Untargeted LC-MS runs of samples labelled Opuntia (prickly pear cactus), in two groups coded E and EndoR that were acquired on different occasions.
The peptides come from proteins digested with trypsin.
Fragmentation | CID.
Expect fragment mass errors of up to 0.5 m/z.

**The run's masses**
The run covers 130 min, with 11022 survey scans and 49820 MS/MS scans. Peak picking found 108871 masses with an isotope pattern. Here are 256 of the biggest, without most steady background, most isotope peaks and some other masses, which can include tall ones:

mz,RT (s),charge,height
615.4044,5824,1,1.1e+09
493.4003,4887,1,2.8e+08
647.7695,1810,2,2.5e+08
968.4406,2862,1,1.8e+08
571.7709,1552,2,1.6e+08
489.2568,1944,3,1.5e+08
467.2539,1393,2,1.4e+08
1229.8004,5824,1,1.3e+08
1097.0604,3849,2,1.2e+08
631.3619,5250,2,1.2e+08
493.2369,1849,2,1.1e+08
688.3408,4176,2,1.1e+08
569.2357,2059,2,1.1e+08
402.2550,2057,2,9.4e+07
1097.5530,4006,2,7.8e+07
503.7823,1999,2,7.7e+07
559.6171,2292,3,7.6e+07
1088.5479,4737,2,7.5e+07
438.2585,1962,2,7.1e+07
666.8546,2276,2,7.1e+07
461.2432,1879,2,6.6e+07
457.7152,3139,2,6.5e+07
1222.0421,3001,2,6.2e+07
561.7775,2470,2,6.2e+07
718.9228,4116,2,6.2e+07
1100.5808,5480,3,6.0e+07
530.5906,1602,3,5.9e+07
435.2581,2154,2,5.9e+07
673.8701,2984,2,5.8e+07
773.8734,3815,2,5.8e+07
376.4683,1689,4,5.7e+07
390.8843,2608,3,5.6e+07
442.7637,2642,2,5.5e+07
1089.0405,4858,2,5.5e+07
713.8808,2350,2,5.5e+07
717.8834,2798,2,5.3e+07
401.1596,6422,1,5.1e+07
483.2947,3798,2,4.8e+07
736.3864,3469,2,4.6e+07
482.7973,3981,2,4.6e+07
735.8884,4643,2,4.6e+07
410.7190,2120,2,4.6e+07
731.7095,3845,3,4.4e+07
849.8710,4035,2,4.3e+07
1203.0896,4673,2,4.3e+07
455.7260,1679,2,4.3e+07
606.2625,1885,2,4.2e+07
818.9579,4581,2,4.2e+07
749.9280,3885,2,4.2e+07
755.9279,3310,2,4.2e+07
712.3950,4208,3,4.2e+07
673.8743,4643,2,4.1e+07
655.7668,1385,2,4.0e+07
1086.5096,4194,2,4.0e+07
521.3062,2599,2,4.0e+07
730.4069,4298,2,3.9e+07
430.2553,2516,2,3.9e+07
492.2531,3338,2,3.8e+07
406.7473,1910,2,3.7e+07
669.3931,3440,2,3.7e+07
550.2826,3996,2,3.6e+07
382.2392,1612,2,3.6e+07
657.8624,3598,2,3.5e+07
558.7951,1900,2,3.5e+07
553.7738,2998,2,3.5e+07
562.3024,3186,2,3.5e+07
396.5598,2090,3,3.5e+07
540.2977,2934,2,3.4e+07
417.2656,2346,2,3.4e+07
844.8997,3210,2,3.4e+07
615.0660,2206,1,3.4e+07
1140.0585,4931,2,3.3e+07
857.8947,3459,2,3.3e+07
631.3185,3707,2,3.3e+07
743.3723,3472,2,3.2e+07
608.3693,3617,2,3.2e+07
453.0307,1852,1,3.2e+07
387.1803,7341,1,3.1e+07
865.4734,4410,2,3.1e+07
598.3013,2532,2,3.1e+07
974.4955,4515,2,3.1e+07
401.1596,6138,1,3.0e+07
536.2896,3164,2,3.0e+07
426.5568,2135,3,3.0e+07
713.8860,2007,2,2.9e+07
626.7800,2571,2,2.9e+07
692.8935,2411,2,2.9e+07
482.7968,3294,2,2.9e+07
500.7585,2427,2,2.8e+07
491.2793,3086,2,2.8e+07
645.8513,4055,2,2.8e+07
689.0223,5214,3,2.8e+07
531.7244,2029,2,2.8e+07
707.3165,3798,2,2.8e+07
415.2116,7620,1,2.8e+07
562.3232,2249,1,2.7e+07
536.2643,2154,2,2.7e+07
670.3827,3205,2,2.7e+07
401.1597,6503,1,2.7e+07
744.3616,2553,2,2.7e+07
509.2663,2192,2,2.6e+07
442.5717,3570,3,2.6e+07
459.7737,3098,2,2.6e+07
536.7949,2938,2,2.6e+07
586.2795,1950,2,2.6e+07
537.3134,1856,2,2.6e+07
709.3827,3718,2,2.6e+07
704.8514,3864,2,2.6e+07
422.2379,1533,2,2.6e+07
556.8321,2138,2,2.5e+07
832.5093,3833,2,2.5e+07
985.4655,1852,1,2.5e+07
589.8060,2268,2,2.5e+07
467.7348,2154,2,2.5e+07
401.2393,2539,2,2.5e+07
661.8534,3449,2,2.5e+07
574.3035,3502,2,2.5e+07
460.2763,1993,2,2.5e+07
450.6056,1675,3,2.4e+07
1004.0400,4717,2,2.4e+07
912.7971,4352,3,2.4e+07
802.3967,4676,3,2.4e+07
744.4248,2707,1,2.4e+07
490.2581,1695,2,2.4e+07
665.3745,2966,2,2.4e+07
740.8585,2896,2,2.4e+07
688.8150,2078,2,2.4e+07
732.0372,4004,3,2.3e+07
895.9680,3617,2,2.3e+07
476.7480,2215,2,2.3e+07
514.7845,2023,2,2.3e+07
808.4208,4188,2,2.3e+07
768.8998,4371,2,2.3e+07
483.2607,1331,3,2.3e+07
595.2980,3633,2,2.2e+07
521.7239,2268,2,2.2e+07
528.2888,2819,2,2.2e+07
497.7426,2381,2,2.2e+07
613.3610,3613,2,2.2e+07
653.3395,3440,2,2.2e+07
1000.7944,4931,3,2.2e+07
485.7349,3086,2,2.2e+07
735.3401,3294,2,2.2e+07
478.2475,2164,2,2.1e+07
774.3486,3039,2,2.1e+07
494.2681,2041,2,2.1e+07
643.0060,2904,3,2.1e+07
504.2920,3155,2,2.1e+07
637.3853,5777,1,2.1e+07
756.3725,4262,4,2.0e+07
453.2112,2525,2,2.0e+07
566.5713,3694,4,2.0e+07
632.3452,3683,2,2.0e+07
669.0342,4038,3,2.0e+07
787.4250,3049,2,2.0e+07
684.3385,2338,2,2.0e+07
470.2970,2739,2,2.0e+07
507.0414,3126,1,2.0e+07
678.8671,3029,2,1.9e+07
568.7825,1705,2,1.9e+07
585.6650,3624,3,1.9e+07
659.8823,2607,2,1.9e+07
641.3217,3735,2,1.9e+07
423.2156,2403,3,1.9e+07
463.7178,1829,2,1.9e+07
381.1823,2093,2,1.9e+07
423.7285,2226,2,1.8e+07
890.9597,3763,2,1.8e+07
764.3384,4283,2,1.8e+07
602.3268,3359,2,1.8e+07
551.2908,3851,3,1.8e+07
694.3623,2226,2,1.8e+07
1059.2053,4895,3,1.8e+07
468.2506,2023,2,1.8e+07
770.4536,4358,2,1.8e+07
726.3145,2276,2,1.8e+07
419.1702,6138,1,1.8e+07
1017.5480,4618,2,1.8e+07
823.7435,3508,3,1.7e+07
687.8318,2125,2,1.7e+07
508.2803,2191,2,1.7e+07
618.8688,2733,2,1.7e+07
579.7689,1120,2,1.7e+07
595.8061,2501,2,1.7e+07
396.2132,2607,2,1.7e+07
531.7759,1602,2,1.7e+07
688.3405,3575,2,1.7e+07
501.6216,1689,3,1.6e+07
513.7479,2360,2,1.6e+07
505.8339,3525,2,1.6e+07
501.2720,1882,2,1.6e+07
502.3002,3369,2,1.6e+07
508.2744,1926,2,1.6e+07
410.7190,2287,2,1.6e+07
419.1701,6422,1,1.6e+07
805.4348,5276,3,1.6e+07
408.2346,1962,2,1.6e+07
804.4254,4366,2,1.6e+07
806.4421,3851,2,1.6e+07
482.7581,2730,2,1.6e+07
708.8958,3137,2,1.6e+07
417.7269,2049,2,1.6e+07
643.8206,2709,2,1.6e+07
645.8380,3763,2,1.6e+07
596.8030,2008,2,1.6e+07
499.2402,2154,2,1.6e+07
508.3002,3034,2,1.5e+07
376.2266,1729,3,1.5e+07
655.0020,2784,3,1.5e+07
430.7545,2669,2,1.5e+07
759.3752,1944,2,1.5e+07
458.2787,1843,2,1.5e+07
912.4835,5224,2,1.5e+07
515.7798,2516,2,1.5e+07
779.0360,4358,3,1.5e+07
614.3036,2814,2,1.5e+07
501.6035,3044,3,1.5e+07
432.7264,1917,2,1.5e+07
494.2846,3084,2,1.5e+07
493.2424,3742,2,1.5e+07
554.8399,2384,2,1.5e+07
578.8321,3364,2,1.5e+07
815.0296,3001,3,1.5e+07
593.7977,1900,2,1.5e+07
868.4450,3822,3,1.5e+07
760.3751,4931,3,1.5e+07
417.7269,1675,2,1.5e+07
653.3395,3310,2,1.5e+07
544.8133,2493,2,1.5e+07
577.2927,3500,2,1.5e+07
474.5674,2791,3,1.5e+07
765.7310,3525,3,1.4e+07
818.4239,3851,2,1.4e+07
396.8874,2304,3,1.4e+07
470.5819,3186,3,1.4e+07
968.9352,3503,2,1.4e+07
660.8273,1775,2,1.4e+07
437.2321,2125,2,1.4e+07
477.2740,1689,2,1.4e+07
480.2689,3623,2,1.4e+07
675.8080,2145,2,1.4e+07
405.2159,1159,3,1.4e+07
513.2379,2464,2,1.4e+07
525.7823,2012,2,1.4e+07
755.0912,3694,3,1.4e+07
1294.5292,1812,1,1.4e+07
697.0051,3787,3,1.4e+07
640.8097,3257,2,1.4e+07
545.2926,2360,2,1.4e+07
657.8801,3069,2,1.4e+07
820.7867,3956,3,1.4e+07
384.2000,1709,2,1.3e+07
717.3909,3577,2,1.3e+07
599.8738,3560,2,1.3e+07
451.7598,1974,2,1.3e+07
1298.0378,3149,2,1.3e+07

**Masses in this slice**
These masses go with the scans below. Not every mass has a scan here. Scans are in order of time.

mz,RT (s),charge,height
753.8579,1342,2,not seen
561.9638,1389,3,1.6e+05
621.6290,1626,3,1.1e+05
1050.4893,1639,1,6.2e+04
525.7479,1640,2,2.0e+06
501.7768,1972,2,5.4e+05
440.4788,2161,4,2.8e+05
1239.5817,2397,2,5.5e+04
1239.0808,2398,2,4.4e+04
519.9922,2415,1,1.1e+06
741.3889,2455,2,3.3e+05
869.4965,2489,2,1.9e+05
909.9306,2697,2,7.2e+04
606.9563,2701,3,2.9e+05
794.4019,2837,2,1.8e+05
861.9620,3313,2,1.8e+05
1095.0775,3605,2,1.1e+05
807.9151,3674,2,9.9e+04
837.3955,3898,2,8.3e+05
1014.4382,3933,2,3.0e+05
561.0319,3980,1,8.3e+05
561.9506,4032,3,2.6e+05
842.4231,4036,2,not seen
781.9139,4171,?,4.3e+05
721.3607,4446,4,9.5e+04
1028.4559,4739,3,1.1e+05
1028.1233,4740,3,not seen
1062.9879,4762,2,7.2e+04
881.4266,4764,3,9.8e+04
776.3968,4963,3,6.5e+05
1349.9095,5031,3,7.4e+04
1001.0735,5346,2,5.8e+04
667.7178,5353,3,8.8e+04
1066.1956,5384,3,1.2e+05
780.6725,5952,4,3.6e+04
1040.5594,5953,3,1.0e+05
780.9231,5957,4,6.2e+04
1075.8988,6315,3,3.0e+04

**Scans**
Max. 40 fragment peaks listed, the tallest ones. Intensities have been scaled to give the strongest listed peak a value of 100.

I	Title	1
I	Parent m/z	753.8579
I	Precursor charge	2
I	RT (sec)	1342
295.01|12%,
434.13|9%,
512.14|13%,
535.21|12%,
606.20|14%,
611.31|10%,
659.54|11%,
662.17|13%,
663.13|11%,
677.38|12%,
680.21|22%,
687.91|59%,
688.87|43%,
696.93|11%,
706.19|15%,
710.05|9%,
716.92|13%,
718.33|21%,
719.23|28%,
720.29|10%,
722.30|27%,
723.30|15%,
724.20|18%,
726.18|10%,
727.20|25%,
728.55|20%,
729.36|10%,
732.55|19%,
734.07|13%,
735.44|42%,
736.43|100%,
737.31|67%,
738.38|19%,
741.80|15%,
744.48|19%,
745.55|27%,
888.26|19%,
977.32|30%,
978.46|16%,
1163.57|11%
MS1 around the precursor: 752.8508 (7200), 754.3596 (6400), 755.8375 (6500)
What it could be: not identified

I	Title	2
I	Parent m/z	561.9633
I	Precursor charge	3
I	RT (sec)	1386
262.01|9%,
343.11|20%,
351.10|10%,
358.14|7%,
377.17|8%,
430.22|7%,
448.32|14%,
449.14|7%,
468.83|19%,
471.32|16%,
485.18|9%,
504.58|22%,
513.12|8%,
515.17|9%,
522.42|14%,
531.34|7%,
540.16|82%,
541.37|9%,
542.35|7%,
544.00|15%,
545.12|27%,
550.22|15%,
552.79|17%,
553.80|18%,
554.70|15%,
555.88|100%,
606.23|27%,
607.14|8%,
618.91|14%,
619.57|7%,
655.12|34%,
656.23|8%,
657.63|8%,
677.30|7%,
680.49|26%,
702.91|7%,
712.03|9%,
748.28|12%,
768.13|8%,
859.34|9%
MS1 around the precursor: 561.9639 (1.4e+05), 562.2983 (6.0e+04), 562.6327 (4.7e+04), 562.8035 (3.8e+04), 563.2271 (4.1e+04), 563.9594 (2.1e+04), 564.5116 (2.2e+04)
What it could be:
* KVPVGGQAAQAAGTADSR 90%
Annotation: 262.01 = y2 | 377.17 = y3 | 448.32 = y4 | 606.23 = y6 | 677.30 = y7 | 748.28 = y8 | 680.49 = y15(2+) | 468.83 = b10(2+) | 504.58 = b11(2+) | 540.16 = b12(2+) | 618.91 = b14(2+) | 712.03 = b16(2+) | 702.91 = b16-18(2+) | 555.88 = precursor-18(3+) | 607.14 = y6 iso1

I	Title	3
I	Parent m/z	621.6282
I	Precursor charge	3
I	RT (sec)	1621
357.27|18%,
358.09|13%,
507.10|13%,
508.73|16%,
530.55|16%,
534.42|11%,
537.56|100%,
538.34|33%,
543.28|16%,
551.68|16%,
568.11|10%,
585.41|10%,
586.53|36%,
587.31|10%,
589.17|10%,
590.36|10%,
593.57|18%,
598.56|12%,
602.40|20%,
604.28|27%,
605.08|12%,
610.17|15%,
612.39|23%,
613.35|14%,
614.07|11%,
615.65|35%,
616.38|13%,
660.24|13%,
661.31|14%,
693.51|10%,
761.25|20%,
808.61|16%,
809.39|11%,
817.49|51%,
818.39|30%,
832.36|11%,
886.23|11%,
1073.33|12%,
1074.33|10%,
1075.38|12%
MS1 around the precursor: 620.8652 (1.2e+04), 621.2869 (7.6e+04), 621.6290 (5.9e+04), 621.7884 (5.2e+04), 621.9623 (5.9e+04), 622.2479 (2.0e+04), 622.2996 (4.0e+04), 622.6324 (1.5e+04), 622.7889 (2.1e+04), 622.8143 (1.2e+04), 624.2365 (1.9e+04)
What it could be:
* TQEENRDASATAEALEK 90%
Annotation: 589.17 = y5 | 660.24 = y6 | 761.25 = y7 | 832.36 = y8 | 817.49 = y15(2+) | 551.68 = b10(2+) | 602.40 = b11(2+) | 615.65 = precursor-18(3+)

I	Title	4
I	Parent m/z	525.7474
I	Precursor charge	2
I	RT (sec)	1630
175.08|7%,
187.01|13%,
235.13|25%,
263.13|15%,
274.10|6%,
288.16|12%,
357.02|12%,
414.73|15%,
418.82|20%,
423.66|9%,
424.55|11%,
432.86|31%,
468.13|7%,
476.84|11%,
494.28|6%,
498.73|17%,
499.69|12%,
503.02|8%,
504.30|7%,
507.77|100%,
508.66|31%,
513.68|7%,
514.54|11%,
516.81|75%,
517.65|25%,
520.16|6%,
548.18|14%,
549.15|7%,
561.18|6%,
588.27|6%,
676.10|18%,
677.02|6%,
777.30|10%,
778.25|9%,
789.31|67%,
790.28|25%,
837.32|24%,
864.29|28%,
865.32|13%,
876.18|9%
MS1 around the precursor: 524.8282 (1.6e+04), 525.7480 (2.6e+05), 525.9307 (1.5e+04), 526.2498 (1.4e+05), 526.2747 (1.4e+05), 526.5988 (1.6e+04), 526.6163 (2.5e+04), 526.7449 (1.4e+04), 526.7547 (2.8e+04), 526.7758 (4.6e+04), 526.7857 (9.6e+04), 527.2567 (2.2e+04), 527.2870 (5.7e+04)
What it could be:
* DASTQEMLR 99%
Annotation: 175.08 = y1 | 288.16 = y2 | 548.18 = y4 | 676.10 = y5 | 777.30 = y6 | 864.29 = y7 | 432.86 = y7(2+) | 468.13 = y8(2+) | 187.01 = b2 | 274.10 = b3 | 503.02 = b5 | 876.18 = b8 | 423.66 = y7-18(2+) | 357.02 = b4-18 | 516.81 = precursor-18(2+) | 677.02 = y5 iso1 | 865.32 = y7 iso1

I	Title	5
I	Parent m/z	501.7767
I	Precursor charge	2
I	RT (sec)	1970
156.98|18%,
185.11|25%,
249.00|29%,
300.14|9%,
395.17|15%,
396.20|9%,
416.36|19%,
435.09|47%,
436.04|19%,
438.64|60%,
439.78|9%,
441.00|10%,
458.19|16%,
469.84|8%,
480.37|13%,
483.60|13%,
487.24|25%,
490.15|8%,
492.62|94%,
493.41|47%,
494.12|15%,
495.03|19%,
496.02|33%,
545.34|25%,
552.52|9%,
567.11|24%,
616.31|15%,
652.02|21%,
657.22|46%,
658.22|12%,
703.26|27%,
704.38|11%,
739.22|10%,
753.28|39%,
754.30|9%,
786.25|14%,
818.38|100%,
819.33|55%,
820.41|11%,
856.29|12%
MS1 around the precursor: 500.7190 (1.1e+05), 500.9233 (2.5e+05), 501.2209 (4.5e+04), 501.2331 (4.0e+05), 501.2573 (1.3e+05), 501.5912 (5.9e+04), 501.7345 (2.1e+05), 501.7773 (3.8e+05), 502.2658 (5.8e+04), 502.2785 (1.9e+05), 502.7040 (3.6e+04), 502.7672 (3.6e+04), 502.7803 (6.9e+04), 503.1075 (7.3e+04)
What it could be:
* AIDSAEGLVK 99%
Annotation: 416.36 = y4 | 545.34 = y5 | 616.31 = y6 | 703.26 = y7 | 818.38 = y8 | 185.11 = b2 | 300.14 = b3 | 458.19 = b5 | 856.29 = b9 | 492.62 = precursor-18(2+) | 704.38 = y7 iso1 | 819.33 = y8 iso1

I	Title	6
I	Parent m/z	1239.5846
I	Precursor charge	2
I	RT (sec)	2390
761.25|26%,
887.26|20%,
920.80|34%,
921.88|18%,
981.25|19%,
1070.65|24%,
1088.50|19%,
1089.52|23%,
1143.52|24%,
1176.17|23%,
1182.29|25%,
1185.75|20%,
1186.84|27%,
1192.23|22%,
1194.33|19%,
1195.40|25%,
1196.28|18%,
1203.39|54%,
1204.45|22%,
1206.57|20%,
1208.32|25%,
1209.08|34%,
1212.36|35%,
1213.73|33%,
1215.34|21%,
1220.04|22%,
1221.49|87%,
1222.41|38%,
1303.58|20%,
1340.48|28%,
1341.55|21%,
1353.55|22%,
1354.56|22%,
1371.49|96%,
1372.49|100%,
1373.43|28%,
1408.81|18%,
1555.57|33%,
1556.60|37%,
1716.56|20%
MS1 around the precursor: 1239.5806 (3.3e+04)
What it could be:
* GGSTGYDNAVALPAGGRGDEEDLQK via the M+1 peak 85%
Annotation: 761.25 = y6 | 1089.52 = y9 | 1371.49 = y13 | 1555.57 = y15 | 920.80 = y18(2+) | 1716.56 = b19 | 1353.55 = y13-18 | 1354.56 = y13-17 | 1203.39 = y11 or b13 | 1372.49 = y13 iso1 | 1556.60 = y15 iso1

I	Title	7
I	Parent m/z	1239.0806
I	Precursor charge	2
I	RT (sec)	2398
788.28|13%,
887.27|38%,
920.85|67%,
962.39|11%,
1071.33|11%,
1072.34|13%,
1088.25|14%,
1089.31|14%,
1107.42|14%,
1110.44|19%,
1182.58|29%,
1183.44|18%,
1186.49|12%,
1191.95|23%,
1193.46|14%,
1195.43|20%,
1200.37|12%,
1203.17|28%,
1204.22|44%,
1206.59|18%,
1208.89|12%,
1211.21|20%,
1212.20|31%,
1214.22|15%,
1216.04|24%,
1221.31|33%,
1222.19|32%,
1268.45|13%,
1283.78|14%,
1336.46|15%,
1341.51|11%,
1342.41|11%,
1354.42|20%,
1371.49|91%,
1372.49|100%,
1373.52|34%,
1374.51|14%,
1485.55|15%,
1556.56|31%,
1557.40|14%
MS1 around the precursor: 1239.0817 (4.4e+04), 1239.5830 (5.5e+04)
What it could be:
* GGSTGYDNAVALPAGGRGDEEDLQK 60%
Annotation: 1089.31 = y9 | 1371.49 = y13 | 920.85 = y18(2+) | 1071.33 = y9-18 | 1072.34 = y9-17 | 1354.42 = y13-17 | 1088.25 = b12-18 or y21(2+) | 1203.17 = y11 or b13

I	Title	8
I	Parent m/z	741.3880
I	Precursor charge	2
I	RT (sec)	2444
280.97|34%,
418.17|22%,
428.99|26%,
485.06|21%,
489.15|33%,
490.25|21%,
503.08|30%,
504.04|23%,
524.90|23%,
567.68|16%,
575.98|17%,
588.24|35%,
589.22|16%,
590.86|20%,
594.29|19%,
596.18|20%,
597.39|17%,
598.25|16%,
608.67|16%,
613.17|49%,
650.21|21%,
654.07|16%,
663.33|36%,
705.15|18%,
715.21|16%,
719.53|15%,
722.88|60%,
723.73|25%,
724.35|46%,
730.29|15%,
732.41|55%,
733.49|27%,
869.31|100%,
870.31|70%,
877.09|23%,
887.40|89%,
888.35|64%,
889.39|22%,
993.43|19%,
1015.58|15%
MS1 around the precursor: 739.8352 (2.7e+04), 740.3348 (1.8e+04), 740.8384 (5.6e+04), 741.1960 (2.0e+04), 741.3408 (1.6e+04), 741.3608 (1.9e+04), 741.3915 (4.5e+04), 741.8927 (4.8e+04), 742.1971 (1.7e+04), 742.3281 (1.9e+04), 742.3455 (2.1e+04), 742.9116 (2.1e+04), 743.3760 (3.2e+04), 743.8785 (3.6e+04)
What it could be:
* DALNAQPALVANER 90%
Annotation: 418.17 = y3 | 489.15 = y4 | 588.24 = y5 | 869.31 = y8 | 485.06 = b5 | 613.17 = b6 | 993.43 = b10 | 596.18 = b6-17 | 732.41 = precursor-18(2+) | 589.22 = y5 iso1 | 870.31 = y8 iso1

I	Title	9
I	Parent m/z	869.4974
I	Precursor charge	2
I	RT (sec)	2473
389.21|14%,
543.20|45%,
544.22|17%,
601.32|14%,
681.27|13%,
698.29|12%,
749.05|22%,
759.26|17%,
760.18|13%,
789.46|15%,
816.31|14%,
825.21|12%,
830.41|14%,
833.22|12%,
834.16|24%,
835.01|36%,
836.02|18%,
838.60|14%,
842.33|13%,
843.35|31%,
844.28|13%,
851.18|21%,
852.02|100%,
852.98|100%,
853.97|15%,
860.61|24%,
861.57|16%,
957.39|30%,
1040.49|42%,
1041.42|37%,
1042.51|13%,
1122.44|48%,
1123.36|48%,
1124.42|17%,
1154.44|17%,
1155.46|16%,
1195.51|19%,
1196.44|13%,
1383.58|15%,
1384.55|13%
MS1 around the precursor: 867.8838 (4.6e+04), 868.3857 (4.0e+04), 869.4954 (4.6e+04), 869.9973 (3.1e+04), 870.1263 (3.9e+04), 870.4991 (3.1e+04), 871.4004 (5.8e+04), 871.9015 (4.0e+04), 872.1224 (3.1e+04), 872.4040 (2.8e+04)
What it could be:
* KLIGATNPLASEPGTIR 50%
* KIIGATNPLASEPGTIR 50%
Annotation, taking the likeliest candidate: 389.21 = y3 | 543.20 = y5 | 759.26 = y7 | 830.41 = y8 | 1040.49 = y10 | 1154.44 = y11 | 1383.58 = y14 | 749.05 = y15(2+) | 698.29 = b7 | 1195.51 = b12 | 681.27 = b7-17 | 860.61 = precursor-18(2+) | 544.22 = y5 iso1 | 1196.44 = b12 iso1 | 1384.55 = y14 iso1

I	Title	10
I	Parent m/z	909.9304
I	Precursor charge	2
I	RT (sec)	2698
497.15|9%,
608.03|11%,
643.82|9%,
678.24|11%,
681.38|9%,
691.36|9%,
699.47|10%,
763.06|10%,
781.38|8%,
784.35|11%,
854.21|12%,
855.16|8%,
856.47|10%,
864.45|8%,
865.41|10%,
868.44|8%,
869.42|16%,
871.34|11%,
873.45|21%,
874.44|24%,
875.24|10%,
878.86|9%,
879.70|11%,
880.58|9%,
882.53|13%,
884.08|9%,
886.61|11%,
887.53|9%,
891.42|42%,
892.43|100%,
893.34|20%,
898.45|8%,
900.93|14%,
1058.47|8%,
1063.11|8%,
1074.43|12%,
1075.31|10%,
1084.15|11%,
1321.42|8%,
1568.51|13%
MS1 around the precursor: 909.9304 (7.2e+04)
What it could be:
* IHYETTGPEIWEDTK 90%
Annotation: 678.24 = y5 | 1074.43 = y9 | 1568.51 = y13 | 784.35 = b7-18 | 871.34 = a8 | 900.93 = precursor-18(2+) | 1075.31 = y9 iso1

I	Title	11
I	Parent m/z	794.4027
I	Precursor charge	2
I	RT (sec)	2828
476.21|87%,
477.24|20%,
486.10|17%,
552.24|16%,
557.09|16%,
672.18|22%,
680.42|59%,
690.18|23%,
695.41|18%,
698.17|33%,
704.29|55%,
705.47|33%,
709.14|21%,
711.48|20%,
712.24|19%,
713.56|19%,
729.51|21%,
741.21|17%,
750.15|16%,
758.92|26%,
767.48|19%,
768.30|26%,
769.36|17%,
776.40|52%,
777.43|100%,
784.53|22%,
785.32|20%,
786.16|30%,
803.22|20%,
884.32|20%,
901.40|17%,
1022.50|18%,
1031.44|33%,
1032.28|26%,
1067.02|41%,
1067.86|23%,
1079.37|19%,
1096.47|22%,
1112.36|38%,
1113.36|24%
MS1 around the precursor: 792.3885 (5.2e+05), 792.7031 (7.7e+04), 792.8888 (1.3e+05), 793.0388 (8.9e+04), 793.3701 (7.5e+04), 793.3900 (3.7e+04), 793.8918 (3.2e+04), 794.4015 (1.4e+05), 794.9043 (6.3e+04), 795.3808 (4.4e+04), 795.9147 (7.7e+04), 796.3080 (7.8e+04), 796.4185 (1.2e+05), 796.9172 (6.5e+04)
What it could be:
* DIQEANNVDISTLR 90%
Annotation: 476.21 = y4 | 704.29 = y6 | 1031.44 = y9 | 680.42 = y12(2+) | 486.10 = b4 | 557.09 = b5 | 884.32 = b8 | 1112.36 = b10 | 768.30 = b7-17 | 477.24 = y4 iso1 | 705.47 = y6 iso1 | 769.36 = b7-17 iso1 | 1032.28 = y9 iso1 | 1113.36 = b10 iso1

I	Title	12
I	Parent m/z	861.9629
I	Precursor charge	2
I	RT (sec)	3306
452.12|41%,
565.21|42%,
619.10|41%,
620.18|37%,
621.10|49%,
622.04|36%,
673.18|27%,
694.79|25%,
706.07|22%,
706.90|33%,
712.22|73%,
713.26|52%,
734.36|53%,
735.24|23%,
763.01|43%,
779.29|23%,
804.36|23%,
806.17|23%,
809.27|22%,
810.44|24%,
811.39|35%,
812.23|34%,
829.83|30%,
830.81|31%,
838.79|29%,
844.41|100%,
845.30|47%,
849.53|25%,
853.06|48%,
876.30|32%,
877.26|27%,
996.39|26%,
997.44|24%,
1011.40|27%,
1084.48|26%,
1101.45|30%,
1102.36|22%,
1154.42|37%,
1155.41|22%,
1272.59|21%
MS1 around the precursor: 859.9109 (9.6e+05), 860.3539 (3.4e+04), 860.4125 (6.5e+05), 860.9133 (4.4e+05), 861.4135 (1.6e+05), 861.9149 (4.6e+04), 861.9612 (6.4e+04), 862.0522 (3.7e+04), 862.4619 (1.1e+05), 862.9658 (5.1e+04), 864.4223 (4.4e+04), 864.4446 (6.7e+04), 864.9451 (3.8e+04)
What it could be:
* VVLQEGTGQVFINYR 99%
Annotation: 452.12 = y3 | 565.21 = y4 | 712.22 = y5 | 811.39 = y6 | 996.39 = y8 | 1154.42 = y10 | 763.01 = y13(2+) | 1011.40 = b10 | 853.06 = precursor-18(2+) | 1155.41 = y10 iso1

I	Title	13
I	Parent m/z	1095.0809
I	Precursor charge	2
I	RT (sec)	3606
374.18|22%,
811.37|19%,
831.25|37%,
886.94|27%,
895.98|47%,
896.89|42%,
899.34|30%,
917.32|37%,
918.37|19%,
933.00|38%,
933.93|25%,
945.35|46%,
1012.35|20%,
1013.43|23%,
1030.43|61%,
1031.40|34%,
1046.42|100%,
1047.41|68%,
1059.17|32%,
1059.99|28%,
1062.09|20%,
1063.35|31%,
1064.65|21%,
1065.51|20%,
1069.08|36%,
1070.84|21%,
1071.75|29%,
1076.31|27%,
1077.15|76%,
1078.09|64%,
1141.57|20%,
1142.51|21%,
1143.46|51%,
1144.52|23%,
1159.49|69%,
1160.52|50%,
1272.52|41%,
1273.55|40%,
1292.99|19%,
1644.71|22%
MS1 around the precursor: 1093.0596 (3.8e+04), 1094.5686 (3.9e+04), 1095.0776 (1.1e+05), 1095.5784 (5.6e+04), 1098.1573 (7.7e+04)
What it could be:
* MIQTASGEVIITNDGATILNK 90%
Annotation: 374.18 = y3 | 831.25 = y8 | 945.35 = y9 | 1046.42 = y10 | 1159.49 = y11 | 1272.52 = y12 | 1644.71 = y16 | 917.32 = b9 | 1030.43 = b10 | 1143.46 = b11 | 1141.57 = y11-18 | 1142.51 = y11-17 | 899.34 = b9-18 | 1012.35 = b10-18 | 1013.43 = b10-17 | 918.37 = b9 iso1 | 1031.40 = b10 iso1 | 1047.41 = y10 iso1 | 1144.52 = b11 iso1 | 1160.52 = y11 iso1 | 1273.55 = y12 iso1

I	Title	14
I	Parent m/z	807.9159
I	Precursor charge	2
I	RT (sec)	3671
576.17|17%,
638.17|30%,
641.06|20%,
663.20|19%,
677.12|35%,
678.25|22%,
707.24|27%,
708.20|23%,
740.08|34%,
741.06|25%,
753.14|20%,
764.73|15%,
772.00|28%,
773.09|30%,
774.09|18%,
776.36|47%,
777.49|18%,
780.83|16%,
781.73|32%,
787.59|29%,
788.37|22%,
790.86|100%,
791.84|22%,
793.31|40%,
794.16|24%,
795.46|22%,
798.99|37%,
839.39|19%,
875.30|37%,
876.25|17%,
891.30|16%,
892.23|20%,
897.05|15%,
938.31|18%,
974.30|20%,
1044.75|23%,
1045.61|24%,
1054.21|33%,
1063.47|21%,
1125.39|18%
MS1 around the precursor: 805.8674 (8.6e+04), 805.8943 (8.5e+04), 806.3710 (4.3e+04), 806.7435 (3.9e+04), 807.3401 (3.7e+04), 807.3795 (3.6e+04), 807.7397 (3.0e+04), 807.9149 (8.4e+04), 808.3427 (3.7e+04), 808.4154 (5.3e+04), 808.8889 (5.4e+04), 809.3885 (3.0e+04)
What it could be: unknown

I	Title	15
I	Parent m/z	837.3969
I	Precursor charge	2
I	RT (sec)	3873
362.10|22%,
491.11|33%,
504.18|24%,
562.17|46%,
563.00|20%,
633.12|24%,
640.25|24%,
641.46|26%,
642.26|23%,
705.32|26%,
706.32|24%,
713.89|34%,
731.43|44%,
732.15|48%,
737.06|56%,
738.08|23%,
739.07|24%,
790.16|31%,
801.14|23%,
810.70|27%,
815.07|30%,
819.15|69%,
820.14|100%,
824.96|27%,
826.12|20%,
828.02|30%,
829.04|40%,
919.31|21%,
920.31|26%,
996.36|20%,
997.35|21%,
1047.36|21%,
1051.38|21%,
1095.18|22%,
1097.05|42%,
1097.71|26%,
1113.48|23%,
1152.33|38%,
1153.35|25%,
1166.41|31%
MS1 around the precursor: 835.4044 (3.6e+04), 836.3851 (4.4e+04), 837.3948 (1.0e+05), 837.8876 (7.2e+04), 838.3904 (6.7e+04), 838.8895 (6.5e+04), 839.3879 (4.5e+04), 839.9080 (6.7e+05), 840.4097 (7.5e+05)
What it could be:
* GFAFVTMSTVEEAER 90%
Annotation: 633.12 = y5 | 732.15 = y6 | 920.31 = y8 | 1051.38 = y9 | 1152.33 = y10 | 504.18 = y4 or b5-18 | 1153.35 = y10 iso1

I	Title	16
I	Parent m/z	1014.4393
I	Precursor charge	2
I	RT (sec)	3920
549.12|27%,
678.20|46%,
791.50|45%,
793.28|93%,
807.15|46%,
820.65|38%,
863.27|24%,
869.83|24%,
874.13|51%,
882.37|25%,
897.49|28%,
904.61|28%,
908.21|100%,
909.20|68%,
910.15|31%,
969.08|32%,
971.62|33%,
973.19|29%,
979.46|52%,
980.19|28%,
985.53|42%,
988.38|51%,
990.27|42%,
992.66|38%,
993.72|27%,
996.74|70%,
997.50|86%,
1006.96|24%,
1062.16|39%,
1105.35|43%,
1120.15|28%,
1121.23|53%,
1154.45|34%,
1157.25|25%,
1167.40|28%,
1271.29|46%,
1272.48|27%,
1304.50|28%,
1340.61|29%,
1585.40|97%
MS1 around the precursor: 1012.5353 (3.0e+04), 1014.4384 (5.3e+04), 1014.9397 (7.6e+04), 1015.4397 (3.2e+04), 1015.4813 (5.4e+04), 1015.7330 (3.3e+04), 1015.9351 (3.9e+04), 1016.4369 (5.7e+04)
What it could be:
* YAVYDFDFVTEENC(cam)QK 90%
Annotation: 549.12 = y4 | 678.20 = y5 | 807.15 = y6 | 908.21 = y7 | 1154.45 = y9 | 897.49 = y14(2+) | 874.13 = b7 | 1120.15 = b9 | 909.20 = y7 iso1

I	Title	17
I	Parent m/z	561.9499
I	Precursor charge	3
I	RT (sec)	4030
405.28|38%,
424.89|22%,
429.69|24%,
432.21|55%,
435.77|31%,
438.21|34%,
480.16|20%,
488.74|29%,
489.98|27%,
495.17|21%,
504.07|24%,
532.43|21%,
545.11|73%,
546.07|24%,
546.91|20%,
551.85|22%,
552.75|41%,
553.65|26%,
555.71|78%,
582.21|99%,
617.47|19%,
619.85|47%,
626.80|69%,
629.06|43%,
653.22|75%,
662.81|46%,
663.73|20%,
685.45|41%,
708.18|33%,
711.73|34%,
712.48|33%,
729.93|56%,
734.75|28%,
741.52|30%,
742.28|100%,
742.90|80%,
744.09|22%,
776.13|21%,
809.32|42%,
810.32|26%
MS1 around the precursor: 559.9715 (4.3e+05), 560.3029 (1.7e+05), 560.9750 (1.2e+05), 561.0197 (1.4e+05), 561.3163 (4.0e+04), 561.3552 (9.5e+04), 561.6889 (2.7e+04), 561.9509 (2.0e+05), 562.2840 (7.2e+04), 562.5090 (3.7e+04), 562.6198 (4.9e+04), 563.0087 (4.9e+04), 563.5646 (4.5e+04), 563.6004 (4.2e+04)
What it could be:
* NFYHDVVTYLGVEK 99%
Annotation: 432.21 = y4 | 545.11 = y5 | 708.18 = y6 | 809.32 = y7 | 405.28 = y7(2+) | 504.07 = y9(2+) | 711.73 = y12(2+) | 424.89 = b3 | 776.13 = b6 | 438.21 = b7(2+) | 488.74 = b8(2+) | 626.80 = b10(2+) | 546.07 = y5 iso1 | 810.32 = y7 iso1

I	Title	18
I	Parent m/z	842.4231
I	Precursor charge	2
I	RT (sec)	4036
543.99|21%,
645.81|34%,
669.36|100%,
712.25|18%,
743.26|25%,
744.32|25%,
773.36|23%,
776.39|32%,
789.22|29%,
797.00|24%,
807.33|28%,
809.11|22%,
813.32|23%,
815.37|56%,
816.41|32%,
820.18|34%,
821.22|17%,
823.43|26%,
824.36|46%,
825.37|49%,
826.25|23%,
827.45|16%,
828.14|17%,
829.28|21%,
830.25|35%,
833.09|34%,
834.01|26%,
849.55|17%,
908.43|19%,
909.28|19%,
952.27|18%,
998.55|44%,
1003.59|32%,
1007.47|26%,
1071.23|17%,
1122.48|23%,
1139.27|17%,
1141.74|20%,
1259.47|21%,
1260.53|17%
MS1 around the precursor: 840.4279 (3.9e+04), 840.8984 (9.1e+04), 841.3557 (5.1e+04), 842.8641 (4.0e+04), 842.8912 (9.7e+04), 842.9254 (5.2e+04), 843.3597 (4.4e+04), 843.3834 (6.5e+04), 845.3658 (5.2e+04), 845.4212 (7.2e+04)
What it could be:
* NFYHDVVTYLGVEK 99%
Annotation: 809.11 = y7 | 908.43 = y8 | 1007.47 = y9 | 1122.48 = y10 | 1259.47 = y11 | 776.39 = b6 | 1139.27 = b9 | 543.99 = b4-18 | 833.09 = precursor-18(2+) | 1260.53 = y11 iso1

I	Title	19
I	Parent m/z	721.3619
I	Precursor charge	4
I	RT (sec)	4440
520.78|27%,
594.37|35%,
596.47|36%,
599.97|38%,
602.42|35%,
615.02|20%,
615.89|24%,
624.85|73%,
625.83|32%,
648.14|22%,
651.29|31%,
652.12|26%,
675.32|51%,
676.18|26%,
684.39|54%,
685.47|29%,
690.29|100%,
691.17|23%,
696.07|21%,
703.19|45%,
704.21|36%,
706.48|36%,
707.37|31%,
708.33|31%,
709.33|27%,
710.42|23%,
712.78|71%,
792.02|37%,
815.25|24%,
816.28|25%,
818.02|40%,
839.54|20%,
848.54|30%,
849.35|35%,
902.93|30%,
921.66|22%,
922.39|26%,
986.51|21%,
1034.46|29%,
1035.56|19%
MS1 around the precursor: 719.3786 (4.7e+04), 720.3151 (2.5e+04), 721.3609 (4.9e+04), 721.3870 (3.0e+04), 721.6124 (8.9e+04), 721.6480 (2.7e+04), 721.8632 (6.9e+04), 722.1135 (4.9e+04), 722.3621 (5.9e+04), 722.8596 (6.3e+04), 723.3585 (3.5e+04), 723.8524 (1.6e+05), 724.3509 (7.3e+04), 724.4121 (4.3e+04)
What it could be:
* GAHLLC(cam)YPGAFNMTTGPLHWELLQR 45%
* GAHLIC(cam)YPGAFNMTTGPLHWELLQR 45%
Annotation, taking the likeliest candidate: 848.54 = y14(2+) | 922.39 = y15(2+) | 1034.46 = y18(2+) | 690.29 = y18(3+) | 815.25 = b7 | 520.78 = b10(2+) | 594.37 = b11(2+) | 651.29 = b12(2+) | 818.02 = b15(2+) | 839.54 = y14-18(2+)

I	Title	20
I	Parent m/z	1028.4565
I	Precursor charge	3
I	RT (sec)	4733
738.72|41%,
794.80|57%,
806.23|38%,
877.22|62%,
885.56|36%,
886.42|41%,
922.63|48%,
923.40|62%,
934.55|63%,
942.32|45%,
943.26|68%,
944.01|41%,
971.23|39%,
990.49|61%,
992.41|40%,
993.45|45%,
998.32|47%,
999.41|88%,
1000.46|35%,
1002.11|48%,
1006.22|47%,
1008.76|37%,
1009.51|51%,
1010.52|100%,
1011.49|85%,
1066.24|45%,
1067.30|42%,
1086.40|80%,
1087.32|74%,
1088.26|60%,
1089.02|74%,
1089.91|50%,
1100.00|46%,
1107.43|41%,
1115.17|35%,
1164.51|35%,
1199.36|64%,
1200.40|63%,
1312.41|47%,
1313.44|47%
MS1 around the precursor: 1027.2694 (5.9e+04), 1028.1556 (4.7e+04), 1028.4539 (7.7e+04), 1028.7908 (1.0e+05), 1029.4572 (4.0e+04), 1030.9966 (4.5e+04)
What it could be:
* LFFHDC(cam)FVN(deam)GC(cam)DASVLLDDTSSFTGEK via the M+1 peak 75%
Annotation: 971.23 = y9 | 1086.40 = y10 | 1199.36 = y11 | 1312.41 = y12 | 922.63 = y17(2+) | 1008.76 = y19(2+) | 1066.24 = b8 | 942.32 = b16(2+) | 1164.51 = b20(2+) | 1313.44 = y12 iso1

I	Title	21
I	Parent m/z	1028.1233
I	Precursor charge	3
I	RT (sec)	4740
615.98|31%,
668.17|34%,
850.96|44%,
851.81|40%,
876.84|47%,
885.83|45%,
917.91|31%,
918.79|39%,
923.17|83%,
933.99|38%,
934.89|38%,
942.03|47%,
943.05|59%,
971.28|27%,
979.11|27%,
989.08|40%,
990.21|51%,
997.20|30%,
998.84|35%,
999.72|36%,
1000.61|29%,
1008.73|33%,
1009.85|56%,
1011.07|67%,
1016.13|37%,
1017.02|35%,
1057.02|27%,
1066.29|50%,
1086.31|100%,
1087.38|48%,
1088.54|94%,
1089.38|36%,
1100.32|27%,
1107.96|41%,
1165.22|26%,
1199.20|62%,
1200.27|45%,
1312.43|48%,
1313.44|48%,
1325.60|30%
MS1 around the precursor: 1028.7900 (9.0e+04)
What it could be:
* LFFHDC(cam)FVN(deam)GC(cam)DASVLLDDTSSFTGEK 45%
* LFFHDC(cam)FVNGC(cam)DGSLLLDDTSSFTGEK via the M+1 peak 20%
* LFFHDC(cam)FVNGC(cam)DASVLLDDTSSFTGEK via the M+1 peak 10%
Annotation, taking the likeliest candidate: 668.17 = y6 | 971.28 = y9 | 1086.31 = y10 | 1199.20 = y11 | 1312.43 = y12 | 923.17 = y17(2+) | 1008.73 = y19(2+) | 1066.29 = b8 | 885.83 = b15(2+) | 998.84 = b17(2+) | 1087.38 = y10 iso1 | 1200.27 = y11 iso1 | 1313.44 = y12 iso1

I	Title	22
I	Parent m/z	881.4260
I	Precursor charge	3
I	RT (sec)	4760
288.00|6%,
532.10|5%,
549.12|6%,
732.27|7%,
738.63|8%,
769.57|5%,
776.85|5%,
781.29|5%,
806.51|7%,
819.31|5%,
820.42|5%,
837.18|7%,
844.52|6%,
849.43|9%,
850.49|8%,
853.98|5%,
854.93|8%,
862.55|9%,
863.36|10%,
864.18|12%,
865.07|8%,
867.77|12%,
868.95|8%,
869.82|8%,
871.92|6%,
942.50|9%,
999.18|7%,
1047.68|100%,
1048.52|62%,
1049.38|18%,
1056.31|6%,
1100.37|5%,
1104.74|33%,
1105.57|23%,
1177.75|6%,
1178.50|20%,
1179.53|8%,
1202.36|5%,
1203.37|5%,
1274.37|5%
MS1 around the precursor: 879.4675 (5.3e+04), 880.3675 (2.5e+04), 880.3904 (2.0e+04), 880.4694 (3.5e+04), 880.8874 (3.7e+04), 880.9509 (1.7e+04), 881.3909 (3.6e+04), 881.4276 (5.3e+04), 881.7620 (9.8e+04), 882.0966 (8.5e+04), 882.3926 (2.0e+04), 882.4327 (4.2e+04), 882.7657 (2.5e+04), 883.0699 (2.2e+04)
What it could be:
* DGDFNPLMTLYLTDTTSPDEIKR 90%
Annotation: 844.52 = y7 | 942.50 = y16(2+) | 999.18 = y17(2+) | 1047.68 = y18(2+) | 1104.74 = y19(2+) | 1178.50 = y20(2+) | 288.00 = b3 | 549.12 = b5 | 849.43 = b15(2+) | 532.10 = b5-17

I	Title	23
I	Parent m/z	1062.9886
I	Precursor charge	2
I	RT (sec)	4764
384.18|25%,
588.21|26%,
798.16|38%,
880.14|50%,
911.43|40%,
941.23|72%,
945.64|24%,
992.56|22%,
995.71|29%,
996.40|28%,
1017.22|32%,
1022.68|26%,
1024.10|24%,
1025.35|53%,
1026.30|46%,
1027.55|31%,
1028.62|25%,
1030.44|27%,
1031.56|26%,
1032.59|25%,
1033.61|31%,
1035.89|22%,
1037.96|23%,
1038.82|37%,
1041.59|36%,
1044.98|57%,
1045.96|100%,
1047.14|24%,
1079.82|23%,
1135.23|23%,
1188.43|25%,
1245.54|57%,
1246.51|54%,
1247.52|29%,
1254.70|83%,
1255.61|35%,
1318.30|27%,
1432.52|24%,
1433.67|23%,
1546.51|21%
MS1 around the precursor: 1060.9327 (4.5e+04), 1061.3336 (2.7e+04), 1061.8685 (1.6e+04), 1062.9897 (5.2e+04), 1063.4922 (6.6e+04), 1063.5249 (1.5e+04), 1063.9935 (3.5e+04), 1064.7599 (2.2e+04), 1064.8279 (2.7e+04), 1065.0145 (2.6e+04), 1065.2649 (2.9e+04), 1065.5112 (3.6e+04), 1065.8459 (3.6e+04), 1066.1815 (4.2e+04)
What it could be:
* DEDGYNWGYNPILWGTPK 90%
Annotation: 588.21 = y5 | 911.43 = y8 | 1025.35 = y9 | 1188.43 = y10 | 1245.54 = y11 | 941.23 = y16(2+) | 880.14 = b7 | 384.18 = y4-18 | 996.40 = y17-18(2+) | 1246.51 = y11 iso1

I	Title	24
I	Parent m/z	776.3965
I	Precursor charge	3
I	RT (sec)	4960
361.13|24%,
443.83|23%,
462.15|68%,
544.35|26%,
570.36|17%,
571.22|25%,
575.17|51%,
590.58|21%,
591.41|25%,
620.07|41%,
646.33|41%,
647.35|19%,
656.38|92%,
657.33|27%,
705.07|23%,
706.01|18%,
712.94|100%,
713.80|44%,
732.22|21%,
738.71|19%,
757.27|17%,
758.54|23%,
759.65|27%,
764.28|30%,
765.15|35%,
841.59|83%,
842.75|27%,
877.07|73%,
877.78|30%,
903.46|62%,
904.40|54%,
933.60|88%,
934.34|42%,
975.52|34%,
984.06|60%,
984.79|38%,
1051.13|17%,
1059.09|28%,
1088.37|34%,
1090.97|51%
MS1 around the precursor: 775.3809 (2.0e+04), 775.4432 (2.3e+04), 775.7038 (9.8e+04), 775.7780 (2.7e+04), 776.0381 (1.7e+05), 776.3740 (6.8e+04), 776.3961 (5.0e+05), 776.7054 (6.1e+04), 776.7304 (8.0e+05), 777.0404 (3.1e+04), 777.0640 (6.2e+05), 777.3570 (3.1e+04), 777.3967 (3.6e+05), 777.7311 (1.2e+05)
What it could be:
* NPPTHPPYFEMIQEAITTLK 99%
Annotation: 361.13 = y3 | 462.15 = y4 | 575.17 = y5 | 646.33 = y6 | 903.46 = y8 | 738.71 = y19(3+) | 590.58 = b10(2+) | 656.38 = b11(2+) | 712.94 = b12(2+) | 841.59 = b14(2+) | 877.07 = b15(2+) | 933.60 = b16(2+) | 984.06 = b17(2+) | 1090.97 = b19(2+) | 647.35 = y6 iso1

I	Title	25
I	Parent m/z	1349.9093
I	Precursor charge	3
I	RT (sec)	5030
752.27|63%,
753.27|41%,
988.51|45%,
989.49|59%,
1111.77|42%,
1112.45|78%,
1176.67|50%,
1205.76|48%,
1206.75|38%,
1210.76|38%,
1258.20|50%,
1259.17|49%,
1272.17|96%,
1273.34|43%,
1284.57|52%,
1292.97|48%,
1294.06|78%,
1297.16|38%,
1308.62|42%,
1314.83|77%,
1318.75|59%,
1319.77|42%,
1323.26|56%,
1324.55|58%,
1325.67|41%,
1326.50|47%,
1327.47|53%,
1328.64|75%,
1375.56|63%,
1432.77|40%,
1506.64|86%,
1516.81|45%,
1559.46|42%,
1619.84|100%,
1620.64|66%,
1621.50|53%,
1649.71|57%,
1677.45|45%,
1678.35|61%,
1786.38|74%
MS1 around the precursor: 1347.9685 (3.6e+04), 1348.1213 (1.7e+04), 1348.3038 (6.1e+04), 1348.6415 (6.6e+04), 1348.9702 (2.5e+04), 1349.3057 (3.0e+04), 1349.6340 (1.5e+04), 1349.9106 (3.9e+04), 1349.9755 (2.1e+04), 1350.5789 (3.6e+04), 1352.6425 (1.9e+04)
What it could be:
* SFNEGC(cam)DGGLM(ox)DYAYEFVVQN(deam)HGIDTEDDYPFLGR 35%
* SFNEGC(cam)DGGLM(ox)DYAYEFVVQ(deam)NHGIDTEDDYPFLGR 15%
* SFNEGC(cam)DGGLM(ox)DYAYEFVVQNHGIDTEDDYPFLGR via the M+1 peak 5%
Annotation, taking the likeliest candidate: 752.27 = y6 | 1327.47 = y11 | 1112.45 = y19(2+) | 1176.67 = y20(2+) | 1258.20 = y21(2+) | 1294.06 = y22(2+) | 1375.56 = y23(2+) | 1432.77 = y24(2+) | 1506.64 = y25(2+) | 1619.84 = y28(2+) | 1677.45 = y29(2+) | 1272.17 = y33(3+)

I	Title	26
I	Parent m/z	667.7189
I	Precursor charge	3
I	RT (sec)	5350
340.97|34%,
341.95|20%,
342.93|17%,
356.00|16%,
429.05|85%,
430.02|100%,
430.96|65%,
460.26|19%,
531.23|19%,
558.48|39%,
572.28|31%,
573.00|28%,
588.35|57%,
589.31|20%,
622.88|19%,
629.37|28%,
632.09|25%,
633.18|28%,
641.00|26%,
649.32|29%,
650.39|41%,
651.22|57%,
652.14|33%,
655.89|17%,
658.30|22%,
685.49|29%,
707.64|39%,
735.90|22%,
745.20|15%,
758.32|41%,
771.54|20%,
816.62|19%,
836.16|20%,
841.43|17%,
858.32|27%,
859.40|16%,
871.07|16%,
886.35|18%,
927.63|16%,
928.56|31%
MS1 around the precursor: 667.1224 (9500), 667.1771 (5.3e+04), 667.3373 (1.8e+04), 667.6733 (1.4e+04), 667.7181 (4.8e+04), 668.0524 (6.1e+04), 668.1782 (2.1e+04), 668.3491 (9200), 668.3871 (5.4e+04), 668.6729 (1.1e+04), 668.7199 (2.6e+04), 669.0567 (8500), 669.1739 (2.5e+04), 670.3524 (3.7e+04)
What it could be:
* LFASNILVSGLQGLGAEIAK 90%
Annotation: 460.26 = y4 | 531.23 = y5 | 588.35 = y6 | 758.32 = y8 | 886.35 = y9 | 572.28 = y12(2+) | 871.07 = y18(2+) | 858.32 = b8 | 558.48 = b11(2+) | 651.22 = b13(2+) | 707.64 = b14(2+) | 735.90 = b15(2+) | 771.54 = b16(2+) | 836.16 = b17(2+) | 841.43 = b8-17 | 589.31 = y6 iso1 | 859.40 = b8 iso1

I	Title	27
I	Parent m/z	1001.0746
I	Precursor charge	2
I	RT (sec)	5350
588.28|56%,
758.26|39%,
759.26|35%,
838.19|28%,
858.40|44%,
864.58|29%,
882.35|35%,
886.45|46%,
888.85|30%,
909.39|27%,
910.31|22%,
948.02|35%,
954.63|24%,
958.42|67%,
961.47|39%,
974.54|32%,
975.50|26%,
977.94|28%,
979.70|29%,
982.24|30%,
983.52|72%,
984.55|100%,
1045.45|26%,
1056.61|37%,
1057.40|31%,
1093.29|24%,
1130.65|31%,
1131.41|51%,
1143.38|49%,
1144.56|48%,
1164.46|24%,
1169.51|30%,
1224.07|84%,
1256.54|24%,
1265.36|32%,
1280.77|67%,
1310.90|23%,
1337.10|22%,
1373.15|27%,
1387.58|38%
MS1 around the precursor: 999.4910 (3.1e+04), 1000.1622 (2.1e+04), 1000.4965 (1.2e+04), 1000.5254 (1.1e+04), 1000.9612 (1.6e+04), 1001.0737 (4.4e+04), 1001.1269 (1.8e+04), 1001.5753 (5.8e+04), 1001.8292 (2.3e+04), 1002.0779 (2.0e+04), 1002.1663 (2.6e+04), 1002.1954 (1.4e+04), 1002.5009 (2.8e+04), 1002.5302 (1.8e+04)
The same neutral mass as scan 26, at another charge and at about the same time. The peaks in common include scan 26's b8, y6, y8 and y9.
What it could be:
* LFASNILVSGLQGLGAEIAK 90%
Annotation: 588.28 = y6 | 758.26 = y8 | 886.45 = y9 | 1056.61 = y11 | 1143.38 = y12 | 858.40 = b8

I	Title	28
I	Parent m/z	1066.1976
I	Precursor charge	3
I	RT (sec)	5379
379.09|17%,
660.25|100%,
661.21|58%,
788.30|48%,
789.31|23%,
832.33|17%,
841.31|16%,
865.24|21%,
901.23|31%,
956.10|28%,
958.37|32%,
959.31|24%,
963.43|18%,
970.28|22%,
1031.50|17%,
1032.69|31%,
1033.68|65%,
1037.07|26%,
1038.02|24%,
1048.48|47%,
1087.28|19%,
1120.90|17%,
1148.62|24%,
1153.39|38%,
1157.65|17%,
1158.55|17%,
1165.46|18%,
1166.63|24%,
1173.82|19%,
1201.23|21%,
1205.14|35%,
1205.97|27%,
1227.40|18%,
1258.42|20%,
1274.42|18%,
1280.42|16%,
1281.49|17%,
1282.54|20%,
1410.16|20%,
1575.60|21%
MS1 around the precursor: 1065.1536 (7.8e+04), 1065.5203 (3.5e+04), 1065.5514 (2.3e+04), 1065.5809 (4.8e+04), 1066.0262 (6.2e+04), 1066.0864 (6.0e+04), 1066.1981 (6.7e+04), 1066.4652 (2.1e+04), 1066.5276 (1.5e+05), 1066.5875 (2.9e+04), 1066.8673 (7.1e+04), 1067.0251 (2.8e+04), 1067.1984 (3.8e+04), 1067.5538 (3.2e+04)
What it could be:
* TDSDLVLDVEGNPLEVGSEYYIQPAIGFR 90%
Annotation: 379.09 = y3 | 660.25 = y6 | 788.30 = y7 | 901.23 = y8 | 865.24 = y15(2+) | 970.28 = y17(2+) | 958.37 = b9 | 1087.28 = b10 | 1258.42 = b12 | 1148.62 = b21(2+) | 1205.14 = b22(2+) | 1410.16 = b26(2+) | 841.31 = b8-18 | 1227.40 = y10 or y22(2+) | 789.31 = y7 iso1 | 959.31 = b9 iso1

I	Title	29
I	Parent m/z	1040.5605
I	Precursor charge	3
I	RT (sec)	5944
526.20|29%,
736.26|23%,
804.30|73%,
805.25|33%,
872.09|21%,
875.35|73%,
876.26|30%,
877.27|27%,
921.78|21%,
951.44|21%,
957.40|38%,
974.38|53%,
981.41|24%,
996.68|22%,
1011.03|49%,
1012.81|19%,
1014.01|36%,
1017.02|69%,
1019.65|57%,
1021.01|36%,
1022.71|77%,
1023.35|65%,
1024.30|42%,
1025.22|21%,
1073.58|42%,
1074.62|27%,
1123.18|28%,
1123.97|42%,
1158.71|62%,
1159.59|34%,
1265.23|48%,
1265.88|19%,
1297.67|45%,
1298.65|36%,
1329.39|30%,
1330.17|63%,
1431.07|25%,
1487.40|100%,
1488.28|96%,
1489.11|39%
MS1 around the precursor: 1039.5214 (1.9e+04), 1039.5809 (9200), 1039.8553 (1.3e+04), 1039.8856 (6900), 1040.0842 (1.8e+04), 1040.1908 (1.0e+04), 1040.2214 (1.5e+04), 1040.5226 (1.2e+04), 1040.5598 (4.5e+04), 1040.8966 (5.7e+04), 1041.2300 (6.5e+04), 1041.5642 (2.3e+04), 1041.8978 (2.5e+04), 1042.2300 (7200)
What it could be:
* AGVAGAVPIPSDEEGKEAVIAALVANVEAMIK 90%
Annotation: 804.30 = y7 | 875.35 = y8 | 974.38 = y9 | 1297.67 = y25(2+) | 526.20 = b7 | 736.26 = b9 | 981.41 = b21(2+) | 1073.58 = b23(2+) | 1123.18 = b24(2+) | 1265.23 = b27(2+) | 1330.17 = b28(2+) | 1431.07 = b30(2+) | 1487.40 = b31(2+) | 1017.02 = b22(2+) or y31(3+) | 1158.71 = b25(2+) or y11 | 805.25 = y7 iso1 | 876.26 = y8 iso1

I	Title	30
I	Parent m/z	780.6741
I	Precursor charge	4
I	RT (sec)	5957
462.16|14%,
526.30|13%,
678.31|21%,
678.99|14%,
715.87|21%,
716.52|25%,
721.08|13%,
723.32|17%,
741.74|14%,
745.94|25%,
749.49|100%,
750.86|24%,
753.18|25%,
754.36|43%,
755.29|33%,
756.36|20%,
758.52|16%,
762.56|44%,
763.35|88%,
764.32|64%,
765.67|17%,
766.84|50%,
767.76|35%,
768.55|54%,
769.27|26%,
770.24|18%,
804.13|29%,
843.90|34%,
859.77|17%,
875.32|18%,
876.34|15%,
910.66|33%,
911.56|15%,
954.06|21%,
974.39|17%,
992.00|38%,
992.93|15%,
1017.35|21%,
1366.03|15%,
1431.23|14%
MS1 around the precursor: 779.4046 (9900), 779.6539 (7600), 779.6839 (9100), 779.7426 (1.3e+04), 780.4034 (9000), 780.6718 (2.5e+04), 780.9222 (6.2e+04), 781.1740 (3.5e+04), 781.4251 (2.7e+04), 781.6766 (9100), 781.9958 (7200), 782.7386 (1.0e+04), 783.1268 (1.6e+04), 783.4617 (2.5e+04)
The same neutral mass as scan 29, in a different charge state and at about the same time. The peaks in common include that scan's b7, b30(2+), y8 and y9.
What it could be:
* AGVAGAVPIPSDEEGKEAVIAALVANVEAMIK 90%
Annotation: 462.16 = y4 | 875.32 = y8 | 974.39 = y9 | 763.35 = y22(3+) | 526.30 = b7 | 1431.23 = b30(2+)

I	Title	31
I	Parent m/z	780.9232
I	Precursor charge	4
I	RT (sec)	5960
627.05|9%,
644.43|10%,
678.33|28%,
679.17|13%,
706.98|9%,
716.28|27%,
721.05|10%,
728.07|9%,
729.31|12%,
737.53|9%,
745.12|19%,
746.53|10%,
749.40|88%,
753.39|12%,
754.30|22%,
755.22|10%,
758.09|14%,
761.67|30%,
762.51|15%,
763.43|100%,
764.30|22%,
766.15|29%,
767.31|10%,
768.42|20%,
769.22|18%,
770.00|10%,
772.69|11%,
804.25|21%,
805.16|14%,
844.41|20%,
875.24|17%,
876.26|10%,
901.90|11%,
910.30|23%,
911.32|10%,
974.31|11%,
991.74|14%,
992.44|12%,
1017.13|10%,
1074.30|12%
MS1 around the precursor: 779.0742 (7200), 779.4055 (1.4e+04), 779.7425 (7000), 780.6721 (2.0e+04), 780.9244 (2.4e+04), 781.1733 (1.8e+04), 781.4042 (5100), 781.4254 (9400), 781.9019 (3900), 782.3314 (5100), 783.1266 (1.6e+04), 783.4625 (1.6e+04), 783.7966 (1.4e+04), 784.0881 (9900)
What it could be:
* AGVAGAVPIPSDEEGKEAVIAALVANVEAMIK via the M+1 peak 55%
Annotation: 875.24 = y8 | 974.31 = y9 | 763.43 = y22(3+) | 804.25 = y7 or b17(2+) | 876.26 = y8 iso1

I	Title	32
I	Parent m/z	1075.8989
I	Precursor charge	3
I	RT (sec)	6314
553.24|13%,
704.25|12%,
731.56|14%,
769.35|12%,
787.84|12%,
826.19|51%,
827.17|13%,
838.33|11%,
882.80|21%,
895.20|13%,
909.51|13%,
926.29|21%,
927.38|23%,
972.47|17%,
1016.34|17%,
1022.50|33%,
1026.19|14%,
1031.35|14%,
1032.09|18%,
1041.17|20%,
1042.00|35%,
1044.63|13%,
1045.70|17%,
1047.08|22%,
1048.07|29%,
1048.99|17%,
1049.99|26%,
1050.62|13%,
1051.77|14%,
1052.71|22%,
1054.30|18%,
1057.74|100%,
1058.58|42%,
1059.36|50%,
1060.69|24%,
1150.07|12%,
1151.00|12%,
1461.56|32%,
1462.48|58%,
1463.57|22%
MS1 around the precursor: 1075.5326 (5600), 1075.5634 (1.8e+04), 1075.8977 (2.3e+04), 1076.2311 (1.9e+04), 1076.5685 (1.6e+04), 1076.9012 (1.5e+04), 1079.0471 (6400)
What it could be:
* SQPLGTISAAPWGSALILPISYTYIAMMGSK via the M+1 peak 60%
Annotation: 553.24 = y5 | 1461.56 = y13 | 731.56 = y13(2+) | 787.84 = y14(2+) | 1150.07 = y21(2+) | 769.35 = b16(2+) | 826.19 = b17(2+) | 882.80 = b18(2+) | 1031.35 = b21(2+) | 909.51 = b10-17

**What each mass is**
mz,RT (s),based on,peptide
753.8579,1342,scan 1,unknown
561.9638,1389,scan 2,KVPVGGQAAQAAGTADSR
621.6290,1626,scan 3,TQEENRDASATAEALEK
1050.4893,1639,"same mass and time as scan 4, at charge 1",DASTQEMLR
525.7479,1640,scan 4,DASTQEMLR
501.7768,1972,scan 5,AIDSAEGLVK
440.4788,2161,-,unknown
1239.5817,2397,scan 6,GGSTGYDNAVALPAGGRGDEEDLQK via the M+1 peak
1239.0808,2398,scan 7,GGSTGYDNAVALPAGGRGDEEDLQK (uncertain)
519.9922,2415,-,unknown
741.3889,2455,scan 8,DALNAQPALVANER
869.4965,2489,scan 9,KLIGATNPLASEPGTIR (I or L uncertain)
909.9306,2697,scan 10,IHYETTGPEIWEDTK
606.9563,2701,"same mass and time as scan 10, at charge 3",IHYETTGPEIWEDTK
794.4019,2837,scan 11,DIQEANNVDISTLR
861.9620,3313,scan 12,VVLQEGTGQVFINYR
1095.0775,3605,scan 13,MIQTASGEVIITNDGATILNK
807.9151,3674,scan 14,unknown
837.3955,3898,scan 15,GFAFVTMSTVEEAER
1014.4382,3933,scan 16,YAVYDFDFVTEENC(cam)QK
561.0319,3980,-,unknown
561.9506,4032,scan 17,NFYHDVVTYLGVEK
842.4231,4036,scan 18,NFYHDVVTYLGVEK
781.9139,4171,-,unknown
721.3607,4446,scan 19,GAHLLC(cam)YPGAFNMTTGPLHWELLQR (I or L uncertain)
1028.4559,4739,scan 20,LFFHDC(cam)FVN(deam)GC(cam)DASVLLDDTSSFTGEK via the M+1 peak (uncertain)
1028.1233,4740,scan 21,LFFHDC(cam)FVN(deam)GC(cam)DASVLLDDTSSFTGEK (only a guess)
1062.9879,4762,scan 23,DEDGYNWGYNPILWGTPK
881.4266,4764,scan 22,DGDFNPLMTLYLTDTTSPDEIKR
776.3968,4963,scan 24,NPPTHPPYFEMIQEAITTLK
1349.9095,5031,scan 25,SFNEGC(cam)DGGLM(ox)DYAYEFVVQN(deam)HGIDTEDDYPFLGR (only a guess)
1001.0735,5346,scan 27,LFASNILVSGLQGLGAEIAK
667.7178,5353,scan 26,LFASNILVSGLQGLGAEIAK
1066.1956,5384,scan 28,TDSDLVLDVEGNPLEVGSEYYIQPAIGFR
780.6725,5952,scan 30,AGVAGAVPIPSDEEGKEAVIAALVANVEAMIK
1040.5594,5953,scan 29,AGVAGAVPIPSDEEGKEAVIAALVANVEAMIK
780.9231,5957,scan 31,AGVAGAVPIPSDEEGKEAVIAALVANVEAMIK via the M+1 peak (uncertain)
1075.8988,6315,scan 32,SQPLGTISAAPWGSALILPISYTYIAMMGSK via the M+1 peak (uncertain)